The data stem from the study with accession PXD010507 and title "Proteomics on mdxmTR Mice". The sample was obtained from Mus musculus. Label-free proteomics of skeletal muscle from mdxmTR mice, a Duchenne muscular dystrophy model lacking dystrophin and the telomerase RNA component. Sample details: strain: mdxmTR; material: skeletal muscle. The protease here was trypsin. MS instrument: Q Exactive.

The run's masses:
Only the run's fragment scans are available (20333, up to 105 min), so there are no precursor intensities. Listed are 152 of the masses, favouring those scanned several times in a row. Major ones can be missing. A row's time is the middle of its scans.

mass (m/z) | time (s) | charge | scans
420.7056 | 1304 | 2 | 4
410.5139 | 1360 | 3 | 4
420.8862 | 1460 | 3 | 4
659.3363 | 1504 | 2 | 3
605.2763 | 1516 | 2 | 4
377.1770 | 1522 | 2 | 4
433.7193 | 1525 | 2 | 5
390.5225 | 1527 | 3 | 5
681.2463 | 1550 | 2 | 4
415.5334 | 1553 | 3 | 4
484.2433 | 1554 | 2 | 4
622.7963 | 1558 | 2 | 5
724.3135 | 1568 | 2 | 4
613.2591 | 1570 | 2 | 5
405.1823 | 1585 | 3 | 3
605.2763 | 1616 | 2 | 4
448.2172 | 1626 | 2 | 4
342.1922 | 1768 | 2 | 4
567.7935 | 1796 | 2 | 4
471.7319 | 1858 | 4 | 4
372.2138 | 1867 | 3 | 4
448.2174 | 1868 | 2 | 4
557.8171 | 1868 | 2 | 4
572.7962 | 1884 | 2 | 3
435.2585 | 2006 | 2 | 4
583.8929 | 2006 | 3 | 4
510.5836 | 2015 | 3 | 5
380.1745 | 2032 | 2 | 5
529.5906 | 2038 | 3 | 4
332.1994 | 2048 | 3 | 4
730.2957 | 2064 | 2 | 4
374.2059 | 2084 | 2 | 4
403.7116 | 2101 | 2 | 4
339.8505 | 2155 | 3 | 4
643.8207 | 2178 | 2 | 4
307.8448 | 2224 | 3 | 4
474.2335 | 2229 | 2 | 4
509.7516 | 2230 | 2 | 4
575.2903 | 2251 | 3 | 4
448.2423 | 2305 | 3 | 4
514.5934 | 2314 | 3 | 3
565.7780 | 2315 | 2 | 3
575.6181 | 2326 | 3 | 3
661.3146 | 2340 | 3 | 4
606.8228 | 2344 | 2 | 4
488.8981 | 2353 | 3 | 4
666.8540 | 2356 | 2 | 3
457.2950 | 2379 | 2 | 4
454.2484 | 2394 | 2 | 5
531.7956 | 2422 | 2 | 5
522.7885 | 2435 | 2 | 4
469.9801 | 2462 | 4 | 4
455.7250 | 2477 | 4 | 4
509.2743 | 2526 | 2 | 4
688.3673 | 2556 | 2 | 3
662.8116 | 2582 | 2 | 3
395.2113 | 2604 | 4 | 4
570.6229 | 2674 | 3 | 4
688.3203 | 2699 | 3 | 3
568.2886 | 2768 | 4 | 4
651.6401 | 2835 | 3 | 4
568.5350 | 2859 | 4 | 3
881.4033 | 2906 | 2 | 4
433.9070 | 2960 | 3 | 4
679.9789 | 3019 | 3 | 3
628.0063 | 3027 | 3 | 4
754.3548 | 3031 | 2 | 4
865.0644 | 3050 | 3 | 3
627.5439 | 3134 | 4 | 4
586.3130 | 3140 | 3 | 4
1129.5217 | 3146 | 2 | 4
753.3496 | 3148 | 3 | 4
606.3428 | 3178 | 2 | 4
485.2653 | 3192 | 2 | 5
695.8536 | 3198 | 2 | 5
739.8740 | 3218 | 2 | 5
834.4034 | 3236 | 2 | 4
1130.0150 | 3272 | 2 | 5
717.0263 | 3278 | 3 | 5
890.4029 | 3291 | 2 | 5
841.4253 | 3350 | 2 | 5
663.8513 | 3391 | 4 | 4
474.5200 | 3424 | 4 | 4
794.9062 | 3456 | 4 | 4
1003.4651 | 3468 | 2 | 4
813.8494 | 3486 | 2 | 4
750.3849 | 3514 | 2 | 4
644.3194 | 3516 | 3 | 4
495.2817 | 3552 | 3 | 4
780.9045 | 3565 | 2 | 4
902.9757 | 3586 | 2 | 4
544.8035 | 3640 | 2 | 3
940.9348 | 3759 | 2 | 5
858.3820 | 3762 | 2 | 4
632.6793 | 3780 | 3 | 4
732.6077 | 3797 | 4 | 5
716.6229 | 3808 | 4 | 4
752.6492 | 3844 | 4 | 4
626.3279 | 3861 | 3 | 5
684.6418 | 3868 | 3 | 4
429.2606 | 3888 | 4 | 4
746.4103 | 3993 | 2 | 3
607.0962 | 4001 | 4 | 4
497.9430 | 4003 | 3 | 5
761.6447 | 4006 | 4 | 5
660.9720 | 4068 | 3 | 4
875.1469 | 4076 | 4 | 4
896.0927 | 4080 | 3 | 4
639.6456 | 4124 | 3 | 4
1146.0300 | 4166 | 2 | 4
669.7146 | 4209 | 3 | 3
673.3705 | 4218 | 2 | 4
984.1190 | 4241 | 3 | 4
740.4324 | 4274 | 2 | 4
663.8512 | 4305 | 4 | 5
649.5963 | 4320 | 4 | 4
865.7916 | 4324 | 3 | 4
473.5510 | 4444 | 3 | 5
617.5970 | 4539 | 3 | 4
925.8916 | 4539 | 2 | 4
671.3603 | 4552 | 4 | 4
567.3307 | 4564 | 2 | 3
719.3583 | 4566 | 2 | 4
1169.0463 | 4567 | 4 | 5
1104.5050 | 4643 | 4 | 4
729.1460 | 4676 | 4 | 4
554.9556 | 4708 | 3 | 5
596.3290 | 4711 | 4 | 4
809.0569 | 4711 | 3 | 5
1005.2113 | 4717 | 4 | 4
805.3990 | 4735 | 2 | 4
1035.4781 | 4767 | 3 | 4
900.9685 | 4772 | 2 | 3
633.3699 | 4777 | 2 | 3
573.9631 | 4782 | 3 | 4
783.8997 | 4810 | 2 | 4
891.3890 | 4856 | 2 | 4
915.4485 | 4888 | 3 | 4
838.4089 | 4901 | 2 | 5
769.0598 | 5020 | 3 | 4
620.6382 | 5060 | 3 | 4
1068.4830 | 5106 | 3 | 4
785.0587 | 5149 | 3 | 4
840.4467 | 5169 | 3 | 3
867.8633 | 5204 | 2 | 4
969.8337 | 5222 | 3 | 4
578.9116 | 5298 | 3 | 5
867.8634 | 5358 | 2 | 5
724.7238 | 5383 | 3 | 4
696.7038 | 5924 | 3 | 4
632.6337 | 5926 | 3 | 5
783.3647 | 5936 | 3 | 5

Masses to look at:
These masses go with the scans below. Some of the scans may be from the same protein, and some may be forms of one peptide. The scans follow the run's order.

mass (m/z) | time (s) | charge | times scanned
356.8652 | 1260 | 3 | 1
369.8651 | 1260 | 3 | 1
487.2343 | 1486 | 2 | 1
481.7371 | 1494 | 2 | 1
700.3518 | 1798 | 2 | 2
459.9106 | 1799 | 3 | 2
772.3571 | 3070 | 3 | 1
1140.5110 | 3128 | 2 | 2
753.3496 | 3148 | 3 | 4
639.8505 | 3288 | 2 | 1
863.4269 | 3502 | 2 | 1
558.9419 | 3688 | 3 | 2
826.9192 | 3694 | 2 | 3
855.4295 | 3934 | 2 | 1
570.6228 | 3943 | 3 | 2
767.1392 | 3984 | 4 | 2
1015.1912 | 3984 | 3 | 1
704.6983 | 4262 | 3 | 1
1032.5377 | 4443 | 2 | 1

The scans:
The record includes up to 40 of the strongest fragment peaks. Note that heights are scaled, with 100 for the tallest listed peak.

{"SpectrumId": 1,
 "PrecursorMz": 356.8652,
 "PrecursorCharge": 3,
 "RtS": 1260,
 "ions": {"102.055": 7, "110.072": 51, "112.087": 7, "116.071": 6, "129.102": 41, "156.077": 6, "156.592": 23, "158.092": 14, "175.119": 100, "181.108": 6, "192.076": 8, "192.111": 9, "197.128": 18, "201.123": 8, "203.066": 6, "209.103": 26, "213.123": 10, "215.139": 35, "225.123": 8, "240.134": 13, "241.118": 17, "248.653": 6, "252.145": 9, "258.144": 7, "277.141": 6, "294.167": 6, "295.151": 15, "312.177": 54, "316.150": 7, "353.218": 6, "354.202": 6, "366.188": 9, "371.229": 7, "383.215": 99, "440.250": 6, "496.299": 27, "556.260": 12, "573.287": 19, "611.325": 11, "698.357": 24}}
Peptide matches:
#1 KELSDIAHR [99%]
From: Fructose-bisphosphate aldolase A (Aldoa, P05064)
Interpreted peaks:
175.119: y1
312.177: y2
156.592: y2++
383.215: y3
192.111: y3++
496.299: y4
248.653: y4++
611.325: y5
698.357: y6
258.144: b2
371.229: b3
573.287: b5
158.092: y1-NH3
294.167: y2-H2O
295.151: y2-NH3
366.188: y3-NH3
240.134: b2-H2O
241.118: b2-NH3
353.218: b3-H2O
354.202: b3-NH3
440.250: b4-H2O
556.260: b5-NH3
181.108: internal AH-CO
201.123: internal LS
203.066: internal SD
209.103: internal AH
316.150: internal LSD
102.055: immonium E
110.072: immonium H
112.087: immonium R-NH3

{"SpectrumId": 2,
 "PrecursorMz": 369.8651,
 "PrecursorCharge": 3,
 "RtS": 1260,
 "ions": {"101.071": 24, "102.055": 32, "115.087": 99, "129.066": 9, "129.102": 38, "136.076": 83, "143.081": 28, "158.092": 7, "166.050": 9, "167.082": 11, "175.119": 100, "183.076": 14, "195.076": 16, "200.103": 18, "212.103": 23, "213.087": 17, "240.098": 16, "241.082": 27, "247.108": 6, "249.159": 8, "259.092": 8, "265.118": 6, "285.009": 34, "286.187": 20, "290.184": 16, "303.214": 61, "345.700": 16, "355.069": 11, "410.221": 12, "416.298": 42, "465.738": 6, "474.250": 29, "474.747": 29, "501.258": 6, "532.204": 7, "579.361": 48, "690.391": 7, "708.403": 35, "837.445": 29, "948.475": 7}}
Peptide matches:
#1 AAQEEYIKR [99%]
From: Fructose-bisphosphate aldolase A (Aldoa, P05064)
Interpreted peaks:
175.119: y1
303.214: y2
416.298: y3
579.361: y4
290.184: y4++
708.403: y5
837.445: y6
143.081: b2
158.092: y1-NH3
286.187: y2-NH3
690.391: y5-H2O
345.700: y5-H2O++
410.221: y6-H2O++
948.475: y7-NH3
474.250: y7-H2O++
474.747: y7-NH3++
115.087: a2
200.103: internal AQ
241.082: internal EE-H2O
259.092: internal EE
101.071: immonium Q
102.055: immonium E
136.076: immonium Y

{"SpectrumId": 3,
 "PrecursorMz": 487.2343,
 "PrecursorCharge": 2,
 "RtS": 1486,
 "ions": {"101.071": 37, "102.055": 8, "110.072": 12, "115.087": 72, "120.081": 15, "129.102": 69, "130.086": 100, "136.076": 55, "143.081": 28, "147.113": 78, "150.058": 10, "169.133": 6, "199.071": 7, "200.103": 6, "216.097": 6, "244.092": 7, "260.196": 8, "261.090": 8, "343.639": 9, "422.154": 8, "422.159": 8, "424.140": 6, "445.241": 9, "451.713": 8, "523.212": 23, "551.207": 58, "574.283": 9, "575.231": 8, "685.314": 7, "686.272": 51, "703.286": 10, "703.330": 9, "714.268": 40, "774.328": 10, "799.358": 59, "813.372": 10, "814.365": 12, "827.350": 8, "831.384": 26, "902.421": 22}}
Compared with scan 2, this peptide measures about 134.12 Da lighter. The peaks in common include scan 2's b2. Shifted by that mass: scan 2's y5 to 574.283 (y4 here), y6 to 703.330 (y5 here).
Peptide matches:
#1 AAQEEYIK plus a sodium ion in place of a proton (+21.982 Da), site not determined [90%]
From: Fructose-bisphosphate aldolase A (Aldoa, P05064)
Interpreted peaks:
147.113: y1
260.196: y2
574.283: y4
703.330: y5
831.384: y6
902.421: y7
451.713: y7++
143.081: b2
551.207: b5
714.268: b6
827.350: b7
129.102: y1-H2O
130.086: y1-NH3
685.314: y5-H2O
813.372: y6-H2O
814.365: y6-NH3
115.087: a2
523.212: a5
686.272: a6
799.358: a7
200.103: internal AQ
101.071: immonium Q
102.055: immonium E
136.076: immonium Y

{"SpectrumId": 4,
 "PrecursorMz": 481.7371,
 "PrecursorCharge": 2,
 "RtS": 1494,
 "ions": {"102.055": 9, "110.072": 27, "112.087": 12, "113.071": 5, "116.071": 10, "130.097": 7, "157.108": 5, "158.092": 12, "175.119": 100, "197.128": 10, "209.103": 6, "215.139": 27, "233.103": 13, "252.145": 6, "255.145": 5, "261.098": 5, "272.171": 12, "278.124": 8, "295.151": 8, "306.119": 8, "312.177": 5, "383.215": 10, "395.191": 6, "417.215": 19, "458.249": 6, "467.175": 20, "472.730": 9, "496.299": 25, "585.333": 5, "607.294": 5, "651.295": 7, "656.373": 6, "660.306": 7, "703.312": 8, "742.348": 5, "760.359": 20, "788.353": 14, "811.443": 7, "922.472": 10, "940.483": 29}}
Against scan 1, the neutral mass is about 106.11 Da lighter. Shared peaks include that scan's y1, y2, y3 and y4. Moved by the same mass: that scan's b5 to 467.175 (b4 here).
Peptide matches:
#1 ELSDIAHR plus a sodium ion in place of a proton (+21.982 Da), site not determined [90%]
From: Fructose-bisphosphate aldolase A (Aldoa, P05064)
Interpreted peaks:
175.119: y1
312.177: y2
383.215: y3
496.299: y4
811.443: y7
467.175: b4
651.295: b6
788.353: b7
157.108: y1-H2O
158.092: y1-NH3
295.151: y2-NH3
760.359: a7
472.730: p-H2O++
209.103: internal AH
110.072: immonium H
112.087: immonium R-NH3

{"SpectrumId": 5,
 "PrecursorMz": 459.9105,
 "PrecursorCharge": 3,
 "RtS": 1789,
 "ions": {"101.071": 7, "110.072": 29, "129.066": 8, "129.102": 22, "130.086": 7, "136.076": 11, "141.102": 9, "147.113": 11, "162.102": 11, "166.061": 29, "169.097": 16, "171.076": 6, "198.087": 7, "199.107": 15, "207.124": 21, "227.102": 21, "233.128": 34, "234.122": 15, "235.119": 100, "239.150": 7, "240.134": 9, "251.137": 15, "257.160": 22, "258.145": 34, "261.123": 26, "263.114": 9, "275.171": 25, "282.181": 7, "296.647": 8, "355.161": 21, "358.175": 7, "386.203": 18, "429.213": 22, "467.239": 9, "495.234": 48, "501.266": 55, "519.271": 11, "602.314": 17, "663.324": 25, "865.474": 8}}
Peptide matches:
#1 PHPYPALTPEQK [99%]
From: Fructose-bisphosphate aldolase A (Aldoa, P05064)
Interpreted peaks:
147.113: y1
275.171: y2
501.266: y4
251.137: y4++
602.314: y5
235.119: b2
495.234: b4
296.647: b5++
663.324: b6
129.102: y1-H2O
130.086: y1-NH3
257.160: y2-H2O
258.145: y2-NH3
386.203: y3-H2O
865.474: y8-H2O
207.124: a2
467.239: a4
141.102: internal PA-CO
169.097: internal PA
199.107: internal TP
227.102: internal PE
233.128: internal PY-CO
261.123: internal PY
282.181: internal PAL
355.161: internal PEQ
358.175: internal PYP
429.213: internal PYPA
101.071: immonium Q
110.072: immonium H
136.076: immonium Y

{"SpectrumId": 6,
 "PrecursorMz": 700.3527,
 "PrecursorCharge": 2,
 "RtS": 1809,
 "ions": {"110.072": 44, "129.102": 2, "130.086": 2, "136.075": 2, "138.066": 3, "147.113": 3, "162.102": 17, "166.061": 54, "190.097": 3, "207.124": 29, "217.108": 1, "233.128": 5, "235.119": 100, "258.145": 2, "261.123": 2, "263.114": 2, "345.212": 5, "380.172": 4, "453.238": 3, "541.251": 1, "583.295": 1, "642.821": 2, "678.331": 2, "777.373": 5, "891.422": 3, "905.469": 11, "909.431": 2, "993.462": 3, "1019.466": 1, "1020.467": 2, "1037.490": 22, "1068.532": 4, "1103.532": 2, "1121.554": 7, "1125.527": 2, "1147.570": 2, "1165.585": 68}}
Peptide matches:
#1 PHPYPALTPEQK, carrying a sodium ion in place of a proton (+21.982 Da) at an undetermined site [40%]
#2 none of these [60%]
From: Fructose-bisphosphate aldolase A (Aldoa, P05064), if the peptide is right
Interpreted peaks:
147.113: y1
905.469: y8
453.238: y8++
1068.532: y9
1165.585: y10
583.295: y10++
235.119: b2
1125.527: b10
129.102: y1-H2O
130.086: y1-NH3
258.145: y2-NH3
1147.570: y10-H2O
642.821: y11-H2O++
217.108: b2-H2O
207.124: a2
233.128: internal PY-CO
261.123: internal PY
110.072: immonium H
136.075: immonium Y

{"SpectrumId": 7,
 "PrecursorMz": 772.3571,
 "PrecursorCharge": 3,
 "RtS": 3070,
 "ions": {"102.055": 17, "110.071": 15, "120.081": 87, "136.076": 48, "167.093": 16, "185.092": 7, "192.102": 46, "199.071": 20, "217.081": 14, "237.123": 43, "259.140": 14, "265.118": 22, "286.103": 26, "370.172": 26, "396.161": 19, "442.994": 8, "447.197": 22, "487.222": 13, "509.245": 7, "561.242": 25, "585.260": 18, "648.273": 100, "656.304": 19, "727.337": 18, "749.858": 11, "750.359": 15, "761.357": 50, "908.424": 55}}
Peptide matches:
#1 YTPSGQSGAAASESLFISNH(cam)AY [40%]
#2 none of these [60%]
From: Fructose-bisphosphate aldolase A (Aldoa, P05064), if the peptide is right
Interpreted peaks:
447.197: y3
561.242: y4
648.273: y5
761.357: y6
908.424: y7
265.118: b2
237.123: a2
185.092: internal PS
199.071: internal SE-H2O
217.081: internal SE
370.172: internal PSGQ
396.161: internal SNH(cam)
509.245: internal ISNH(cam)
102.055: immonium E
110.071: immonium H
120.081: immonium F
136.076: immonium Y

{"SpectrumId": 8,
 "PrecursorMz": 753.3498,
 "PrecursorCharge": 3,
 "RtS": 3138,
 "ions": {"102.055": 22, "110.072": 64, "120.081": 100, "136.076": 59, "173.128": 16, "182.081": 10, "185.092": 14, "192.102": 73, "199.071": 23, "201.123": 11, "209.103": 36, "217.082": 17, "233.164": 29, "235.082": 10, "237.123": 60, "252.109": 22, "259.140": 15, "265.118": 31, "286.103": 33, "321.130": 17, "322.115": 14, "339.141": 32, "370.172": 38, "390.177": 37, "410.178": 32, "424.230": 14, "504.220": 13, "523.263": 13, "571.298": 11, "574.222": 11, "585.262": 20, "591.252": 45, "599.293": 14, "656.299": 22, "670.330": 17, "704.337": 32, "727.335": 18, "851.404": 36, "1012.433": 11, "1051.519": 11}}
Peptide matches:
#1 YTPSGQSGAAASESLFISNHAY [90%]
From: Fructose-bisphosphate aldolase A (Aldoa, P05064)
Interpreted peaks:
182.081: y1
390.177: y3
504.220: y4
591.252: y5
704.337: y6
851.404: y7
1051.519: y9
265.118: b2
574.222: y5-NH3
237.123: a2
173.128: internal SL-CO
185.092: internal PS
199.071: internal SE-H2O
201.123: internal SL
209.103: internal HA
217.082: internal SE
252.109: internal NH
321.130: internal SNH-H2O
339.141: internal SNH
370.172: internal PSGQ
410.178: internal SNHA
102.055: immonium E
110.072: immonium H
120.081: immonium F
136.076: immonium Y

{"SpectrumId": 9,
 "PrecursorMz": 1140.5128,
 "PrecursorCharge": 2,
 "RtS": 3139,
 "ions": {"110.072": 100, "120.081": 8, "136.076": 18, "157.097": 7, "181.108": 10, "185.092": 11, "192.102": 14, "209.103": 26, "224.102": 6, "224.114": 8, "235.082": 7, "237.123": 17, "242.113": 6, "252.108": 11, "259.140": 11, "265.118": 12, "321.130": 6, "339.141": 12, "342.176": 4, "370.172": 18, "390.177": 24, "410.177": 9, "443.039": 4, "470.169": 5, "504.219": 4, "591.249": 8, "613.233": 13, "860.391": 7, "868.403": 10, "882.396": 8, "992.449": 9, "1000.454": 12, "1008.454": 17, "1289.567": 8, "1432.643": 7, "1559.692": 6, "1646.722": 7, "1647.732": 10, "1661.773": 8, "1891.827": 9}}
Peptide matches:
#1 YTPSGQSGAAASESLFISNHAY plus a sodium ion in place of a proton (+21.982 Da), site not determined [40%]
#2 none of these [60%]
From: Fructose-bisphosphate aldolase A (Aldoa, P05064), if the peptide is right
Interpreted peaks:
390.177: y3
504.219: y4
591.249: y5
1289.567: y11
1559.692: y15
1646.722: y16
1008.454: y20++
265.118: b2
237.123: a2
157.097: internal PS-CO
181.108: internal HA-CO
185.092: internal PS
209.103: internal HA
224.102: internal PSG-H2O
224.114: internal NH-CO
242.113: internal PSG
252.108: internal NH
321.130: internal SNH-H2O
339.141: internal SNH
370.172: internal PSGQ
410.177: internal SNHA
110.072: immonium H
120.081: immonium F
136.076: immonium Y
1647.732: y16 isotope

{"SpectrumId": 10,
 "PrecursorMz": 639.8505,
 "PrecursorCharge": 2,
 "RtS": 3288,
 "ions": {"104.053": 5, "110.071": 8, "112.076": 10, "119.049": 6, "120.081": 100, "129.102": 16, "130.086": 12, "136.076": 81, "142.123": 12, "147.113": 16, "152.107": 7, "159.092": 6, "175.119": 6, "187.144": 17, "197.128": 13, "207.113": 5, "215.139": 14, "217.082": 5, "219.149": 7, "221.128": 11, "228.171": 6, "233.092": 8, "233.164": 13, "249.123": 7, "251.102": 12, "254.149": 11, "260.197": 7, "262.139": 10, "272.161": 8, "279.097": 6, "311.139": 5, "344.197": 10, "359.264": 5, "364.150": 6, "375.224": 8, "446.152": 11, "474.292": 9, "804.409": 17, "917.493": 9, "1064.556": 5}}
Peptide matches:
#1 LTFLSNEDVLK [99%]
From: Cardiomyopathy-associated protein 5 (Cmya5, E9QLJ0)
Interpreted peaks:
147.113: y1
260.197: y2
359.264: y3
474.292: y4
804.409: y7
917.493: y8
1064.556: y9
215.139: b2
129.102: y1-H2O
130.086: y1-NH3
197.128: b2-H2O
344.197: b3-H2O
187.144: a2
221.128: internal TF-CO
249.123: internal TF
446.152: internal SNED
120.081: immonium F

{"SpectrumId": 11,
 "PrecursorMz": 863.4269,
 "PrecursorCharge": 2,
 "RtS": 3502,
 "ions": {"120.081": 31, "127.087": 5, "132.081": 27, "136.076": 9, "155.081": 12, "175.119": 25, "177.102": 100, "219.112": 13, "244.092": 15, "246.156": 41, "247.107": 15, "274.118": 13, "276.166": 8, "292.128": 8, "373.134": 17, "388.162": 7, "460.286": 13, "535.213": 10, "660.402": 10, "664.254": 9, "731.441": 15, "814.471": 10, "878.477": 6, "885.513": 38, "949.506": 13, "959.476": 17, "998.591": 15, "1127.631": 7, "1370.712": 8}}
Peptide matches:
#1 (cam)-FSNEEIAM(ox)ATVTALR [75%]
#2 none of these [25%]
From: Fructose-bisphosphate aldolase A (Aldoa, P05064), if the peptide is right
Interpreted peaks:
175.119: y1
460.286: y4
660.402: y6
731.441: y7
878.477: y8
949.506: y9
292.128: b2
535.213: b4
664.254: b5
814.471: y8-CH4SO
885.513: y9-CH4SO
998.591: y10-CH4SO
274.118: b2-H2O
388.162: b3-H2O
177.102: a1
244.092: internal NE
373.134: internal NEE
120.081: immonium F

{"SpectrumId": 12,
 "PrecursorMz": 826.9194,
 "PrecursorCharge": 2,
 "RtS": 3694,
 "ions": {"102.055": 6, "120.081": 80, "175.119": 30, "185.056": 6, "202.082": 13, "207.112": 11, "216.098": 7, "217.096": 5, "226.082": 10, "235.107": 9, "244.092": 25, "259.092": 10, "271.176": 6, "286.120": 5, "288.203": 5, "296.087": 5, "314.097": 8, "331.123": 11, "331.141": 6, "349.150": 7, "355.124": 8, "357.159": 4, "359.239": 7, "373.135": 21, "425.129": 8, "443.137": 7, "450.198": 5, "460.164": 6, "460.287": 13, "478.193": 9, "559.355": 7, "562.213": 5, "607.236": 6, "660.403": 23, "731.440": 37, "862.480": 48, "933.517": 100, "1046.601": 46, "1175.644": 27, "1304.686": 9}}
Peptide matches:
#1 FSNEEIAMATVTALR [99%]
From: Fructose-bisphosphate aldolase A (Aldoa, P05064)
Interpreted peaks:
175.119: y1
288.203: y2
359.239: y3
460.287: y4
559.355: y5
660.403: y6
731.440: y7
862.480: y8
933.517: y9
1046.601: y10
1175.644: y11
1304.686: y12
235.107: b2
349.150: b3
478.193: b4
607.236: b5
271.176: y2-NH3
217.096: b2-H2O
331.141: b3-H2O
207.112: a2
450.198: a4
202.082: internal SN
216.098: internal NE-CO
226.082: internal NE-H2O
244.092: internal NE
259.092: internal EE
331.123: internal SNE
355.124: internal NEE-H2O
373.135: internal NEE
460.164: internal SNEE
102.055: immonium E
120.081: immonium F

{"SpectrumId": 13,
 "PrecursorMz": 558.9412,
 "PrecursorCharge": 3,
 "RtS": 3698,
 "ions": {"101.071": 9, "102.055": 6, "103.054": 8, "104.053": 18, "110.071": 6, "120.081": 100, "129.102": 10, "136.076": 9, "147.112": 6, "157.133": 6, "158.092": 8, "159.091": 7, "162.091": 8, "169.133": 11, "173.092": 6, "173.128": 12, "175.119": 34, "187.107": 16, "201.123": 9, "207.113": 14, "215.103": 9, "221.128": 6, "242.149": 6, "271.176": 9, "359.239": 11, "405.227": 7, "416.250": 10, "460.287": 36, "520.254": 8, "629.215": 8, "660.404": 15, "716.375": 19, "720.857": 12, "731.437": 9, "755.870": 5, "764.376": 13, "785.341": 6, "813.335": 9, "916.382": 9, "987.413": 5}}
Compared with scan 12, the neutral mass is about 21.98 Da heavier. Recurring here: scan 12's y1, y3, y4, y6 and y7. Moved by the same mass: that scan's b5 to 629.215.
Peptide matches:
#1 FSNEEIAMATVTALR, carrying a sodium ion in place of a proton (+21.982 Da) at an undetermined site [90%]
From: Fructose-bisphosphate aldolase A (Aldoa, P05064)
Interpreted peaks:
175.119: y1
359.239: y3
460.287: y4
660.404: y6
731.437: y7
720.857: y13++
764.376: y14++
629.215: b5
813.335: b7
158.092: y1-NH3
271.176: y2-NH3
755.870: y14-NH3++
207.113: a2
785.341: a7
173.092: internal AT
173.128: internal TV-CO
201.123: internal TV
102.055: immonium E
104.053: immonium M
120.081: immonium F

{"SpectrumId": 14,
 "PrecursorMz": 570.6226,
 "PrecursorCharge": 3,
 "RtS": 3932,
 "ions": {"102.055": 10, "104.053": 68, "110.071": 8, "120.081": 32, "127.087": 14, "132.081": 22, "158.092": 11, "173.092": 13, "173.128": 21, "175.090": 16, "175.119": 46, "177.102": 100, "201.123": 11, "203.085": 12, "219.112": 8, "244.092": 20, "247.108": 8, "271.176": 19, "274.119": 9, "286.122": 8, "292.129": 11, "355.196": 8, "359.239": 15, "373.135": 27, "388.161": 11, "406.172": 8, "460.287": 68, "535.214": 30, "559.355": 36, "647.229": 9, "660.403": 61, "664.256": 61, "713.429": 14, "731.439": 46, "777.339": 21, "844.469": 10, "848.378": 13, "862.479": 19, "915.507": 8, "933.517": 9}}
Against scan 12, this peptide measures about 57.02 Da heavier. The peaks in common include scan 12's y1, y3, y4, y5, y6, y7, y8 and y9. Moved by the same mass: scan 12's b2 to 292.129, b3 to 406.172, b4 to 535.214, b5 to 664.256.
Peptide matches:
#1 (cam)-FSNEEIAMATVTALR [75%]
#2 none of these [25%]
From: Fructose-bisphosphate aldolase A (Aldoa, P05064), if the peptide is right
Interpreted peaks:
175.119: y1
359.239: y3
460.287: y4
559.355: y5
660.403: y6
731.439: y7
862.479: y8
933.517: y9
292.129: b2
406.172: b3
535.214: b4
664.256: b5
777.339: b6
848.378: b7
158.092: y1-NH3
271.176: y2-NH3
713.429: y7-H2O
844.469: y8-H2O
915.507: y9-H2O
274.119: b2-H2O
388.161: b3-H2O
647.229: b5-NH3
177.102: a1
173.092: internal AT
173.128: internal TV-CO
175.090: internal AM-CO
201.123: internal TV
203.085: internal AM
244.092: internal NE
373.135: internal NEE
102.055: immonium E
104.053: immonium M
120.081: immonium F

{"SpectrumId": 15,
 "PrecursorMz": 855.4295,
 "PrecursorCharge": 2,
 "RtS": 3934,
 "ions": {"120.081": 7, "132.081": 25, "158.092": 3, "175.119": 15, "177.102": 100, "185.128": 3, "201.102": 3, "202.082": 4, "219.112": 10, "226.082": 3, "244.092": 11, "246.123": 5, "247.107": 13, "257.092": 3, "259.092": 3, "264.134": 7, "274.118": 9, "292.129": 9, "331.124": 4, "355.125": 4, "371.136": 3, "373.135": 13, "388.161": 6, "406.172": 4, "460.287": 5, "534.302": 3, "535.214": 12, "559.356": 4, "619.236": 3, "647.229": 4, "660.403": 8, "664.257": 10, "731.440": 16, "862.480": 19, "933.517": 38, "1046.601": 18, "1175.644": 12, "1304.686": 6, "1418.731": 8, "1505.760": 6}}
Relative to scan 12, the neutral mass is about 57.02 Da heavier. Shared peaks include scan 12's y5, y6, y7, y8, y9, y10, y11 and y12. Moved by the same mass: that scan's b2 to 292.129, b3 to 406.172, b4 to 535.214, b5 to 664.257.
Peptide matches:
#1 (cam)-FSNEEIAMATVTALR [80%]
#2 none of these [20%]
From: Fructose-bisphosphate aldolase A (Aldoa, P05064), if the peptide is right
Interpreted peaks:
175.119: y1
460.287: y4
559.356: y5
660.403: y6
731.440: y7
862.480: y8
933.517: y9
1046.601: y10
1175.644: y11
1304.686: y12
1418.731: y13
1505.760: y14
292.129: b2
406.172: b3
535.214: b4
664.257: b5
158.092: y1-NH3
274.118: b2-H2O
388.161: b3-H2O
647.229: b5-NH3
177.102: a1
264.134: a2
185.128: internal IA
202.082: internal SN
226.082: internal NE-H2O
244.092: internal NE
259.092: internal EE
331.124: internal SNE
355.125: internal NEE-H2O
373.135: internal NEE
120.081: immonium F

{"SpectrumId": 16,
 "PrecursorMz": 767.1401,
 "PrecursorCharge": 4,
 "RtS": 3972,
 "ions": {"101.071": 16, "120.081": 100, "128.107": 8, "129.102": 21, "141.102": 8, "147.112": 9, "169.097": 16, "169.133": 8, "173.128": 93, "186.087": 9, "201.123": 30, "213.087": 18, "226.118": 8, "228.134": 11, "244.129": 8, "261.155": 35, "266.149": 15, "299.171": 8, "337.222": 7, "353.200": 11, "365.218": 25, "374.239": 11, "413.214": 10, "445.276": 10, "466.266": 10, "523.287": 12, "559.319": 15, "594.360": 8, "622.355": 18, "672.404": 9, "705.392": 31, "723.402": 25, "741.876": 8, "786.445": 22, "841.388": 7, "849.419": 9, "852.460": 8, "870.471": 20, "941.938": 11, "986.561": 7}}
Peptide matches:
#1 TVPPAVTGVTFLSGGQSEEEASINLNAINK + a sodium ion in place of a proton (+21.982 Da) (site open) [40%]
#2 none of these [60%]
From: Fructose-bisphosphate aldolase A (Aldoa, P05064), if the peptide is right
Interpreted peaks:
147.112: y1
261.155: y2
374.239: y3
445.276: y4
559.319: y5
672.404: y6
786.445: y7
986.561: y9
941.938: y18++
741.876: y29++++
201.123: b2
466.266: b5
723.402: b8
129.102: y1-H2O
244.129: y2-NH3
705.392: b8-H2O
173.128: a2
141.102: internal PA-CO
169.097: internal PA
186.087: internal GQ
228.134: internal IN
266.149: internal PPA
299.171: internal LNA
365.218: internal VPPA
413.214: internal NLNA
523.287: internal PPAVTG
101.071: immonium Q
120.081: immonium F

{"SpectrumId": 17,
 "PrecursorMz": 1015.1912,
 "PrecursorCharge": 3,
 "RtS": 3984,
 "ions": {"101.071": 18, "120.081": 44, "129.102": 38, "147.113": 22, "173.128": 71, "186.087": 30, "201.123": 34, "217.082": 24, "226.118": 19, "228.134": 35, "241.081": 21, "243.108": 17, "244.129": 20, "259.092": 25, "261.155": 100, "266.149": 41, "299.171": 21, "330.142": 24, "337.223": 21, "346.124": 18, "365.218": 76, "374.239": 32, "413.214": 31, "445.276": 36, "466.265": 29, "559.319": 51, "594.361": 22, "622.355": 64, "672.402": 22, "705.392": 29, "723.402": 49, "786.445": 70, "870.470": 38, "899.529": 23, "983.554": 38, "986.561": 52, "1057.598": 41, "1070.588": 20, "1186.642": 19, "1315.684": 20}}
Peptide matches:
#1 TVPPAVTGVTFLSGGQSEEEASINLNAINK [99%]
From: Fructose-bisphosphate aldolase A (Aldoa, P05064)
Interpreted peaks:
147.113: y1
261.155: y2
374.239: y3
445.276: y4
559.319: y5
672.402: y6
786.445: y7
899.529: y8
986.561: y9
1057.598: y10
1186.642: y11
1315.684: y12
201.123: b2
466.265: b5
723.402: b8
1070.588: b11
129.102: y1-H2O
244.129: y2-NH3
705.392: b8-H2O
173.128: a2
186.087: internal GQ
217.082: internal SE
228.134: internal IN
241.081: internal EE-H2O
243.108: internal GGQ
259.092: internal EE
266.149: internal PPA
299.171: internal LNA
330.142: internal SGGQ
346.124: internal SEE
365.218: internal VPPA
413.214: internal NLNA
101.071: immonium Q
120.081: immonium F

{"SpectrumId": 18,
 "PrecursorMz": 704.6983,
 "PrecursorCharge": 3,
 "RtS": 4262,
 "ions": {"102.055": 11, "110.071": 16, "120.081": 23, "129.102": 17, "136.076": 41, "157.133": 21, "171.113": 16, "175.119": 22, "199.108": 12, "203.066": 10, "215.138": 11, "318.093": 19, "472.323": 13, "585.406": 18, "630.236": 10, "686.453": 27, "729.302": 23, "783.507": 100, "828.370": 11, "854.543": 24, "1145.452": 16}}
Peptide matches:
#1 SPDSENVVSDDLAPTLLALR [99%]
From: Cardiomyopathy-associated protein 5 (Cmya5, E9QLJ0)
Interpreted peaks:
175.119: y1
472.323: y4
585.406: y5
686.453: y6
783.507: y7
854.543: y8
630.236: b6
729.302: b7
828.370: b8
1145.452: b11
171.113: internal PT-CO
199.108: internal PT
203.066: internal DS
215.138: internal TL
318.093: internal SDD
102.055: immonium E

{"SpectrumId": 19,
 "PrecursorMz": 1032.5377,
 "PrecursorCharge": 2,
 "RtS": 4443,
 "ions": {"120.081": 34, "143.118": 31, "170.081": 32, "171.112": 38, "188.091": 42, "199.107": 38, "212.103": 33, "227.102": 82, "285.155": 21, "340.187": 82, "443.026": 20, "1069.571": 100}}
Peptide matches:
#1 AVNPELLEEPPALSFFYK [60%]
#2 none of these [40%]
From: Cardiomyopathy-associated protein 5 (Cmya5, E9QLJ0), if the peptide is right
Interpreted peaks:
1069.571: y9
171.112: b2
285.155: b3
143.118: a2
199.107: internal PE-CO
212.103: internal NP
227.102: internal PE
340.187: internal PEL
120.081: immonium F

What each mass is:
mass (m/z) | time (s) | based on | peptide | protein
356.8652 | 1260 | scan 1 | KELSDIAHR | Aldoa
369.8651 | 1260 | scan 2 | AAQEEYIKR | Aldoa
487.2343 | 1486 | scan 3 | AAQEEYIK with a sodium ion in place of a proton (+21.982 Da) (unlocalised) | Aldoa
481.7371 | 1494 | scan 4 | ELSDIAHR plus a sodium ion in place of a proton (+21.982 Da), site not determined | Aldoa
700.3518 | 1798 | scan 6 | PHPYPALTPEQK, carrying a sodium ion in place of a proton (+21.982 Da) at an undetermined site (only a guess) | Aldoa, if the peptide is right
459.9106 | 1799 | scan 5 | PHPYPALTPEQK | Aldoa
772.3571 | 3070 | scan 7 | YTPSGQSGAAASESLFISNH(cam)AY (only a guess) | Aldoa, if the peptide is right
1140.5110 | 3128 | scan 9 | YTPSGQSGAAASESLFISNHAY plus a sodium ion in place of a proton (+21.982 Da), site not determined (only a guess) | Aldoa, if the peptide is right
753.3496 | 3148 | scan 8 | YTPSGQSGAAASESLFISNHAY | Aldoa
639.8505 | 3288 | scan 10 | LTFLSNEDVLK | Cmya5
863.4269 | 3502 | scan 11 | (cam)-FSNEEIAM(ox)ATVTALR (uncertain) | Aldoa, if the peptide is right
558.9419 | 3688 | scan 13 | FSNEEIAMATVTALR plus a sodium ion in place of a proton (+21.982 Da), site not determined | Aldoa
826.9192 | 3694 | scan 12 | FSNEEIAMATVTALR | Aldoa
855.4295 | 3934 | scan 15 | (cam)-FSNEEIAMATVTALR (uncertain) | Aldoa, if the peptide is right
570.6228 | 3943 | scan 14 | (cam)-FSNEEIAMATVTALR (uncertain) | Aldoa, if the peptide is right
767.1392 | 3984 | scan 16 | TVPPAVTGVTFLSGGQSEEEASINLNAINK with a sodium ion in place of a proton (+21.982 Da) (unlocalised) (only a guess) | Aldoa, if the peptide is right
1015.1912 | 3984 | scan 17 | TVPPAVTGVTFLSGGQSEEEASINLNAINK | Aldoa
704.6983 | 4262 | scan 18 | SPDSENVVSDDLAPTLLALR | Cmya5
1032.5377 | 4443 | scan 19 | AVNPELLEEPPALSFFYK (uncertain) | Cmya5, if the peptide is right

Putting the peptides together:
- Scans 1, 2, 3, 4, 5, 8, 12, 13 and 17: 8 peptides of Fructose-bisphosphate aldolase A (Aldoa, P05064). These scans cover residues 2-22, 244-258, 260-289, 323-331 and 343-364 of its 364 residues. Scans 6, 7, 9, 11, 14, 15 and 16 may belong here too.
- Scans 10 and 18: 2 peptides of Cardiomyopathy-associated protein 5 (Cmya5, E9QLJ0). These scans cover residues 1566-1585 and 2000-2010 of its 3676 residues. Scan 19 may belong here too.